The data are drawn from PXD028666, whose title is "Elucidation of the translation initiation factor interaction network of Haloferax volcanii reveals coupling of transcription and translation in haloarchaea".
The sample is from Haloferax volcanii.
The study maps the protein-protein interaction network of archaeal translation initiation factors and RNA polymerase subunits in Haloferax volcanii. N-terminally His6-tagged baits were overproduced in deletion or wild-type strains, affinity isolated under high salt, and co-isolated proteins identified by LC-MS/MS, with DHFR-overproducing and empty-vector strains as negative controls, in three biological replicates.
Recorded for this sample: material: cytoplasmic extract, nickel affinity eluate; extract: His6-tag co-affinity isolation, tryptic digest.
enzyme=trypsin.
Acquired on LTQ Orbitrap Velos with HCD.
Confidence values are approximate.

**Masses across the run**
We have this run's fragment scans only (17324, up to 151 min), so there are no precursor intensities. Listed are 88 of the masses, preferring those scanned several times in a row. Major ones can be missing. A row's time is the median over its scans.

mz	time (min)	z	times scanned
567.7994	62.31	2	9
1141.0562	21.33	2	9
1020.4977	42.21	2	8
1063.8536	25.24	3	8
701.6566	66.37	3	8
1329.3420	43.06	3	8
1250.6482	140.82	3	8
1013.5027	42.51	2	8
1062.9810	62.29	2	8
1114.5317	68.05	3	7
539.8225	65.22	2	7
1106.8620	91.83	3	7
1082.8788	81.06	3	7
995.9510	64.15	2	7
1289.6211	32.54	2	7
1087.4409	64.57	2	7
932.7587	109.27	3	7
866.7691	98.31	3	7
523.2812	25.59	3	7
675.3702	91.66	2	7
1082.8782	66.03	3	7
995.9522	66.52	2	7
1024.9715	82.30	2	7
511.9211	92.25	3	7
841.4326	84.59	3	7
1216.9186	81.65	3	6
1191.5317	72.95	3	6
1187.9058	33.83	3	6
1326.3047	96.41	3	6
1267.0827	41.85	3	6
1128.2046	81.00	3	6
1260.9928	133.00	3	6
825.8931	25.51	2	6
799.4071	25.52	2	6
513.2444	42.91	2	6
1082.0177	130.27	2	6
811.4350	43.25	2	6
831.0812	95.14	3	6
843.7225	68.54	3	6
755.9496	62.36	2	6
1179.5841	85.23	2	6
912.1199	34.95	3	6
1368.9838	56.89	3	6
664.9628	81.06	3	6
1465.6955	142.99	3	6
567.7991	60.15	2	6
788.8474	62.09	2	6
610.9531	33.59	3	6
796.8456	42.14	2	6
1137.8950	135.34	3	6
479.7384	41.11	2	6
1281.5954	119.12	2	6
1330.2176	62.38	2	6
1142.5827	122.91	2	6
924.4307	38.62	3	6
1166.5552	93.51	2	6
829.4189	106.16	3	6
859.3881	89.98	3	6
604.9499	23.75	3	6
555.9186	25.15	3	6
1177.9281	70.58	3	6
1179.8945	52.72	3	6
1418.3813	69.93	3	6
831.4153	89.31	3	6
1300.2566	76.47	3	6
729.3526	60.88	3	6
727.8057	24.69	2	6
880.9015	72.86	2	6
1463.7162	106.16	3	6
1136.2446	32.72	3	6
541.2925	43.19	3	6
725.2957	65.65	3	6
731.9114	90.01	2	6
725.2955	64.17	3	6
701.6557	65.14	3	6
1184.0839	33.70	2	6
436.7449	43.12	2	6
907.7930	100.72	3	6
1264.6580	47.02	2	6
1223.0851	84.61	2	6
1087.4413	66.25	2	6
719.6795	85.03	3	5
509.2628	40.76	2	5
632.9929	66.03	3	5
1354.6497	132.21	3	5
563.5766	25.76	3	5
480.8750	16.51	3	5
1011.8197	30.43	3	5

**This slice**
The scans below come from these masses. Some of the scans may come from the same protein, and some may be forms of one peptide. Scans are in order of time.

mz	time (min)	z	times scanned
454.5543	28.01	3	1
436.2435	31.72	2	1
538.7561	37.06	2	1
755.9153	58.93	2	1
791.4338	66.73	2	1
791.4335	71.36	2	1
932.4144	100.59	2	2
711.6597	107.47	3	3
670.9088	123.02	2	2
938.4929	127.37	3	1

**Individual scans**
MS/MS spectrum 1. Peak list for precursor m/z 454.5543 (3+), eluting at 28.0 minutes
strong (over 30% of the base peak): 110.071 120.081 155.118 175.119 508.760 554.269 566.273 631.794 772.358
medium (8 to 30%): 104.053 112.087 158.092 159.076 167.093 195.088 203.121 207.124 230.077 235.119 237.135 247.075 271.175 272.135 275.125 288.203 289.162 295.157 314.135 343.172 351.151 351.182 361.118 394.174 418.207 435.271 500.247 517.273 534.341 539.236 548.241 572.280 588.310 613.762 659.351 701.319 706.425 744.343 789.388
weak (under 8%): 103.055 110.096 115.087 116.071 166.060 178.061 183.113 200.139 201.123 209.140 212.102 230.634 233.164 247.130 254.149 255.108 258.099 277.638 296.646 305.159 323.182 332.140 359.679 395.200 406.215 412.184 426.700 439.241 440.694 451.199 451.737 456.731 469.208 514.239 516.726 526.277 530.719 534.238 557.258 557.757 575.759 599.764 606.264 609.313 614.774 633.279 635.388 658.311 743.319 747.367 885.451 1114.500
Suggested sequence: VMDNLAEERER
How sure: high
Protein: Elongation factor 1-alpha (tuf, A0A6C0USX6)
Fragment assignments:
m/z 175.119: y1
m/z 230.634: y3(2+)
m/z 295.157: y4(2+)
m/z 359.679: y5(2+)
m/z 789.388: y6
m/z 395.200: y6(2+)
m/z 451.737: y7(2+)
m/z 508.760: y8(2+)
m/z 566.273: y9(2+)
m/z 631.794: y10(2+)
m/z 158.092: y1-NH3
m/z 572.280: y4-NH3
m/z 701.319: y5-NH3
m/z 772.358: y6-NH3
m/z 885.451: y7-NH3
m/z 500.247: y8-NH3(2+)
m/z 1114.500: y9-NH3
m/z 557.757: y9-NH3(2+)
m/z 203.121: a2
m/z 361.118: internal MDN
m/z 104.053: imm. M
m/z 112.087: imm. R-NH3

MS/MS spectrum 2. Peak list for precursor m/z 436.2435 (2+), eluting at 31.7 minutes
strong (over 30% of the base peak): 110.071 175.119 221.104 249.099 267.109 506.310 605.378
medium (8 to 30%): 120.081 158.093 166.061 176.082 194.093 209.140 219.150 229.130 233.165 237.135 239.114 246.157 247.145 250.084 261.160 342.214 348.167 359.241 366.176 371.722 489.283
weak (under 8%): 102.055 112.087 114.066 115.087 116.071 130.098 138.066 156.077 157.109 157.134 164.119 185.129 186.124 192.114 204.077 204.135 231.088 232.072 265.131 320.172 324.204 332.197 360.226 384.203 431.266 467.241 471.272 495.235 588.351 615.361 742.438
Suggested sequence: EHVFLAR
How sure: high
Protein: Elongation factor 1-alpha (tuf, A0A6C0USX6)
Fragment assignments:
m/z 175.119: y1
m/z 246.157: y2
m/z 359.241: y3
m/z 506.310: y4
m/z 605.378: y5
m/z 742.438: y6
m/z 371.722: y6(2+)
m/z 267.109: b2
m/z 366.176: b3
m/z 157.109: y1-H2O
m/z 158.093: y1-NH3
m/z 229.130: y2-NH3
m/z 342.214: y3-NH3
m/z 489.283: y4-NH3
m/z 588.351: y5-NH3
m/z 249.099: b2-H2O
m/z 348.167: b3-H2O
m/z 495.235: b4-H2O
m/z 102.055: a1
m/z 239.114: a2
m/z 157.134: internal LA-CO
m/z 185.129: internal LA
m/z 209.140: internal HV-CO
m/z 219.150: internal VF-CO
m/z 233.165: internal FL-CO
m/z 237.135: internal HV
m/z 247.145: internal VF
m/z 261.160: internal FL
m/z 332.197: internal FLA
m/z 360.226: internal VFL
m/z 384.203: internal HVF
m/z 431.266: internal VFLA
m/z 110.071: imm. H
m/z 112.087: imm. R-NH3
m/z 120.081: imm. F

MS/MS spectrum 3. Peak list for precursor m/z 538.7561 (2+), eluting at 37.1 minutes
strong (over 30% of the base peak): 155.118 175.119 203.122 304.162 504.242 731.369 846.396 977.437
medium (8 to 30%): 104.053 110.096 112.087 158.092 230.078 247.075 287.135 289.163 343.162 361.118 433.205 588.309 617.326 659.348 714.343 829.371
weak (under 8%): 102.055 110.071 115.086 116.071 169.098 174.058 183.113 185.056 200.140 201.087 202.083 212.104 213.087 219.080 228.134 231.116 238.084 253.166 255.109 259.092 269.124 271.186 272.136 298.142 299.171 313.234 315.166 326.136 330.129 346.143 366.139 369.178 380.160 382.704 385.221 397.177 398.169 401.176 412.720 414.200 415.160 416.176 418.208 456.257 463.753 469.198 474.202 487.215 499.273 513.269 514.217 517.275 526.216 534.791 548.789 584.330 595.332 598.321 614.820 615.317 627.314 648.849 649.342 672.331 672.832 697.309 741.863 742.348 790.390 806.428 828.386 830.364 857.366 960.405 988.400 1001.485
Suggested sequence: VMDNLAEER
How sure: high
Protein: Elongation factor 1-alpha (tuf, A0A6C0USX6)
Fragment assignments:
m/z 175.119: y1
m/z 304.162: y2
m/z 433.205: y3
m/z 504.242: y4
m/z 617.326: y5
m/z 731.369: y6
m/z 846.396: y7
m/z 977.437: y8
m/z 231.116: b2
m/z 346.143: b3
m/z 158.092: y1-NH3
m/z 287.135: y2-NH3
m/z 416.176: y3-NH3
m/z 487.215: y4-NH3
m/z 714.343: y6-NH3
m/z 828.386: y7-H2O
m/z 829.371: y7-NH3
m/z 960.405: y8-NH3
m/z 203.122: a2
m/z 200.140: internal NL-CO
m/z 201.087: internal AE
m/z 202.083: internal DN-CO
m/z 219.080: internal MD-CO
m/z 228.134: internal NL
m/z 230.078: internal DN
m/z 247.075: internal MD
m/z 259.092: internal EE
m/z 299.171: internal NLA
m/z 330.129: internal AEE
m/z 343.162: internal DNL
m/z 361.118: internal MDN
m/z 414.200: internal DNLA
m/z 474.202: internal MDNL
m/z 102.055: imm. E
m/z 104.053: imm. M
m/z 112.087: imm. R-NH3

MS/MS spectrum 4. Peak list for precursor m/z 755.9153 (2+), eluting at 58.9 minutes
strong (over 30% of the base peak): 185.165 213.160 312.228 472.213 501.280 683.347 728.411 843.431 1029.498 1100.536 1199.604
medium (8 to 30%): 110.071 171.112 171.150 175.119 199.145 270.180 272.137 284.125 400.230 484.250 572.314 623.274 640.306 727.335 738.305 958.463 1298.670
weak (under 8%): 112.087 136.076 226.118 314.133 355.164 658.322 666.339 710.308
Suggested sequence: VLVVAADDGVAPQTR
How sure: high
Protein: Elongation factor 1-alpha (tuf, A0A6C0USX6)
Fragment assignments:
m/z 175.119: y1
m/z 501.280: y4
m/z 572.314: y5
m/z 728.411: y7
m/z 843.431: y8
m/z 958.463: y9
m/z 1029.498: y10
m/z 1100.536: y11
m/z 1199.604: y12
m/z 1298.670: y13
m/z 213.160: b2
m/z 312.228: b3
m/z 484.250: y4-NH3
m/z 185.165: a2
m/z 171.112: internal VA
m/z 171.150: internal VV-CO
m/z 199.145: internal VV
m/z 226.118: internal PQ
m/z 270.180: internal VVA
m/z 112.087: imm. R-NH3

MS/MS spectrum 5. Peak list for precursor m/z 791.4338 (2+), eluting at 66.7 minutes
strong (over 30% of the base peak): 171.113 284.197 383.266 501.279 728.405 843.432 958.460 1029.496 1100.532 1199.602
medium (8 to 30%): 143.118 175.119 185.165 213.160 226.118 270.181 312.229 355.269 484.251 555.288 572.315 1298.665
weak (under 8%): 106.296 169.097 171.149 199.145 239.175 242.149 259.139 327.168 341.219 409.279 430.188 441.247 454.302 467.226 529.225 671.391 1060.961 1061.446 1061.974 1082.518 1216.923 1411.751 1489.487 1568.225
Compared with scan 4, this peptide measures about 71.04 Da heavier. Shared peaks include scan 4's y5, y7, y8, y9, y10, y11, y12 and y13. Moved by the same mass: that scan's b2 to 284.197 (b3 here), b3 to 383.266 (b4 here).
Suggested sequence: AVLVVAADDGVAPQTR
How sure: high
Protein: Elongation factor 1-alpha (tuf, A0A6C0USX6)
Fragment assignments:
m/z 175.119: y1
m/z 501.279: y4
m/z 572.315: y5
m/z 728.405: y7
m/z 843.432: y8
m/z 958.460: y9
m/z 1029.496: y10
m/z 1100.532: y11
m/z 1199.602: y12
m/z 1298.665: y13
m/z 1411.751: y14
m/z 171.113: b2
m/z 284.197: b3
m/z 383.266: b4
m/z 259.139: y2-NH3
m/z 484.251: y4-NH3
m/z 555.288: y5-NH3
m/z 1082.518: y11-H2O
m/z 143.118: a2
m/z 355.269: a4
m/z 169.097: internal AP
m/z 171.149: internal VV-CO
m/z 185.165: internal VL-CO
m/z 199.145: internal VV
m/z 213.160: internal VL
m/z 226.118: internal PQ
m/z 242.149: internal VAA
m/z 270.181: internal VVA
m/z 312.229: internal VLV
m/z 327.168: internal PQT
m/z 341.219: internal VVAA

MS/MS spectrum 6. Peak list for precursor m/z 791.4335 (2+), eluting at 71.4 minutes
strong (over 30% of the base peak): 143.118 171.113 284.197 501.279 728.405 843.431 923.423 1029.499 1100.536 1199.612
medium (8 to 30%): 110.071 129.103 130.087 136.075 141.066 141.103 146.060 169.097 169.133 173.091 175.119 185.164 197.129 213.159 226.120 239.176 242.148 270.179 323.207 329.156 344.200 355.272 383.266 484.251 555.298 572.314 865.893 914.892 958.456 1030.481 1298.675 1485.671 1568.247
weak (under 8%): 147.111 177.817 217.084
Same precursor as scan 5, but 5 min later. The peaks in common include scan 5's y5, y7, y8, y9, y10, y11, y12 and y13.
Suggested sequence: AVLVVAADDGVAPQTR
How sure: high
Protein: Elongation factor 1-alpha (tuf, A0A6C0USX6)
Fragment assignments:
m/z 175.119: y1
m/z 501.279: y4
m/z 572.314: y5
m/z 728.405: y7
m/z 843.431: y8
m/z 958.456: y9
m/z 1029.499: y10
m/z 1100.536: y11
m/z 1199.612: y12
m/z 1298.675: y13
m/z 171.113: b2
m/z 284.197: b3
m/z 383.266: b4
m/z 484.251: y4-NH3
m/z 143.118: a2
m/z 355.272: a4
m/z 141.103: internal AP-CO
m/z 169.097: internal AP
m/z 185.164: internal VL-CO
m/z 213.159: internal VL
m/z 226.120: internal PQ
m/z 242.148: internal VAA
m/z 270.179: internal VVA

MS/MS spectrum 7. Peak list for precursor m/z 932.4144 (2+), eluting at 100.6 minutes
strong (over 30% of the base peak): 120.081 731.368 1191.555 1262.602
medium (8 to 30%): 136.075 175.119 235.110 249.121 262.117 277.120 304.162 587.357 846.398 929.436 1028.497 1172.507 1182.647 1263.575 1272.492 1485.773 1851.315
Against scan 3, this peptide measures about 787.32 Da heavier. Recurring here: that scan's y1, y2, y6 and y7.
Suggested sequence: GGFEFAYVM[+15.9949]DNLAEER
How sure: fairly high
Protein: Elongation factor 1-alpha (tuf, A0A6C0USX6)
Fragment assignments:
m/z 175.119: y1
m/z 304.162: y2
m/z 731.368: y6
m/z 846.398: y7
m/z 262.117: b3
m/z 929.436: y8-CH4SO
m/z 1028.497: y9-CH4SO
m/z 1262.602: y11-CH4SO
m/z 235.110: internal AY
m/z 277.120: internal FE
m/z 120.081: imm. F
m/z 136.075: imm. Y

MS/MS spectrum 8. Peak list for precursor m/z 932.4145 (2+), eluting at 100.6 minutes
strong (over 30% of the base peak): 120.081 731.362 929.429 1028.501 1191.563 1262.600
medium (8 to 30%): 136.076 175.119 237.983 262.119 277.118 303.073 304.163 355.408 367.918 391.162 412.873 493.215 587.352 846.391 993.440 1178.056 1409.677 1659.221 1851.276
Same precursor as scan 7 and at about the same time. The peaks in common include that scan's b3, y1, y2, y6 and y7.
Suggested sequence: GGFEFAYVM[+15.9949]DNLAEER
How sure: fairly high
Protein: Elongation factor 1-alpha (tuf, A0A6C0USX6)
Fragment assignments:
m/z 175.119: y1
m/z 304.163: y2
m/z 731.362: y6
m/z 846.391: y7
m/z 993.440: y8
m/z 262.119: b3
m/z 391.162: b4
m/z 929.429: y8-CH4SO
m/z 1028.501: y9-CH4SO
m/z 1191.563: y10-CH4SO
m/z 1262.600: y11-CH4SO
m/z 1409.677: y12-CH4SO
m/z 277.118: internal FE
m/z 120.081: imm. F
m/z 136.076: imm. Y

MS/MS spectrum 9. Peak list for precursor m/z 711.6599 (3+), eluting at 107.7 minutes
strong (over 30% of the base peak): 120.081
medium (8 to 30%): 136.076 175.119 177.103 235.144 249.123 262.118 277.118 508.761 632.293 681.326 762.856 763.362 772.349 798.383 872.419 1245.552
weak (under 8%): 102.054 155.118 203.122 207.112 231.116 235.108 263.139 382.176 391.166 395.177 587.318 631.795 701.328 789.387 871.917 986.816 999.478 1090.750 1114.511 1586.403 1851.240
Relative to scan 1, the neutral mass is about 771.32 Da heavier. Recurring here: that scan's y1, y6, y8(2+) and y10(2+).
Suggested sequence: GGFEFAYVMDNLAEERER
How sure: high
Protein: Elongation factor 1-alpha (tuf, A0A6C0USX6)
Fragment assignments:
m/z 175.119: y1
m/z 789.387: y6
m/z 508.761: y8(2+)
m/z 631.795: y10(2+)
m/z 681.326: y11(2+)
m/z 762.856: y12(2+)
m/z 798.383: y13(2+)
m/z 871.917: y14(2+)
m/z 262.118: b3
m/z 391.166: b4
m/z 701.328: y5-NH3
m/z 772.349: y6-NH3
m/z 999.478: y8-NH3
m/z 1114.511: y9-NH3
m/z 1245.552: y10-NH3
m/z 203.122: internal VM-CO
m/z 207.112: internal AY-CO
m/z 231.116: internal VM
m/z 235.108: internal AY
m/z 235.144: internal YV-CO
m/z 249.123: internal FE-CO
m/z 263.139: internal YV
m/z 277.118: internal FE
m/z 382.176: internal FAY
m/z 102.054: imm. E
m/z 120.081: imm. F
m/z 136.076: imm. Y
m/z 632.293: y10(2+)+i
m/z 763.362: y12(2+)+i
m/z 872.419: y14(2+)+i

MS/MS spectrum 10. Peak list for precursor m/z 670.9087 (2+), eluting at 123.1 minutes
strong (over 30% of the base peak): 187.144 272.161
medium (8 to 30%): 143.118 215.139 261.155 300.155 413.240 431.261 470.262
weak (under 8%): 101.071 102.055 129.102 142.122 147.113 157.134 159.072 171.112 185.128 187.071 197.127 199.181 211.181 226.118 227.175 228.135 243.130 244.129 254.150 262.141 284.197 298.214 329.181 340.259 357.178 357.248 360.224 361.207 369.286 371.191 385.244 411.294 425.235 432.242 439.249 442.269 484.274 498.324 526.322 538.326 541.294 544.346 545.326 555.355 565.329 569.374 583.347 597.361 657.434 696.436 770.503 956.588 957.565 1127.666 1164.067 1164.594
Suggested sequence: TLGIGELIIAVNK
How sure: high
Protein: Elongation factor 1-alpha (tuf, A0A6C0USX6)
Fragment assignments:
m/z 147.113: y1
m/z 261.155: y2
m/z 360.224: y3
m/z 431.261: y4
m/z 544.346: y5
m/z 657.434: y6
m/z 215.139: b2
m/z 272.161: b3
m/z 385.244: b4
m/z 442.269: b5
m/z 129.102: y1-H2O
m/z 244.129: y2-NH3
m/z 197.127: b2-H2O
m/z 254.150: b3-H2O
m/z 187.144: a2
m/z 357.248: a4
m/z 143.118: internal LG-CO
m/z 157.134: internal IA-CO
m/z 171.112: internal LG
m/z 185.128: internal IA
m/z 187.071: internal GE
m/z 199.181: internal LI-CO
m/z 227.175: internal LI
m/z 228.135: internal GIG
m/z 284.197: internal LGI
m/z 298.214: internal IIA
m/z 300.155: internal IGE
m/z 340.259: internal LII
m/z 357.178: internal GIGE
m/z 411.294: internal LIIA
m/z 413.240: internal IGEL
m/z 102.055: imm. E

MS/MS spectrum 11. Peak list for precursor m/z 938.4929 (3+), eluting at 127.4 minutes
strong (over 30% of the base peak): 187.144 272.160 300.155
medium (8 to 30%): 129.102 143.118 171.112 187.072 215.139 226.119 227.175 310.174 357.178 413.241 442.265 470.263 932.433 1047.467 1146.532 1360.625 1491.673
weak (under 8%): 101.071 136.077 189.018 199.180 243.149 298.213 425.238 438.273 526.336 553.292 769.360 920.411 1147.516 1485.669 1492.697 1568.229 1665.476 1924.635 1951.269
Relative to scan 10, the neutral mass is about 1472.65 Da heavier. Shared peaks include scan 10's b2, b3 and b5.
Suggested sequence: TLGIGELIIAVNKMDVVDYSEDKYK
How sure: high
Protein: Elongation factor 1-alpha (tuf, A0A6C0USX6)
Fragment assignments:
m/z 310.174: y2
m/z 438.273: y3
m/z 553.292: y4
m/z 769.360: y6
m/z 932.433: y7
m/z 1047.467: y8
m/z 1146.532: y9
m/z 1360.625: y11
m/z 1491.673: y12
m/z 215.139: b2
m/z 272.160: b3
m/z 442.265: b5
m/z 129.102: y1-H2O
m/z 187.144: a2
m/z 143.118: internal LG-CO
m/z 171.112: internal LG
m/z 187.072: internal GE
m/z 199.180: internal LI-CO
m/z 227.175: internal LI
m/z 298.213: internal IIA
m/z 300.155: internal IGE
m/z 357.178: internal GIGE
m/z 413.241: internal IGEL
m/z 136.077: imm. Y

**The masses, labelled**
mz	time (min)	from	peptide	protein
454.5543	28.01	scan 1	VMDNLAEERER	tuf
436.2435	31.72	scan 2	EHVFLAR	tuf
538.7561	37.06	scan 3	VMDNLAEER	tuf
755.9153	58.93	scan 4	VLVVAADDGVAPQTR	tuf
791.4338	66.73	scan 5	AVLVVAADDGVAPQTR	tuf
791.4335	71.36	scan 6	AVLVVAADDGVAPQTR	tuf
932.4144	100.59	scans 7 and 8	GGFEFAYVM[+15.9949]DNLAEER	tuf
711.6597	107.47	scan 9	GGFEFAYVMDNLAEERER	tuf
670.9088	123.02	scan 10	TLGIGELIIAVNK	tuf
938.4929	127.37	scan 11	TLGIGELIIAVNKMDVVDYSEDKYK	tuf

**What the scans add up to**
- Scans 1, 2, 3, 4, 5, 6, 7, 8, 9, 10 and 11: 9 peptides of Elongation factor 1-alpha (tuf, A0A6C0USX6). These scans cover residues 51-68 and 111-158 of its 421 residues.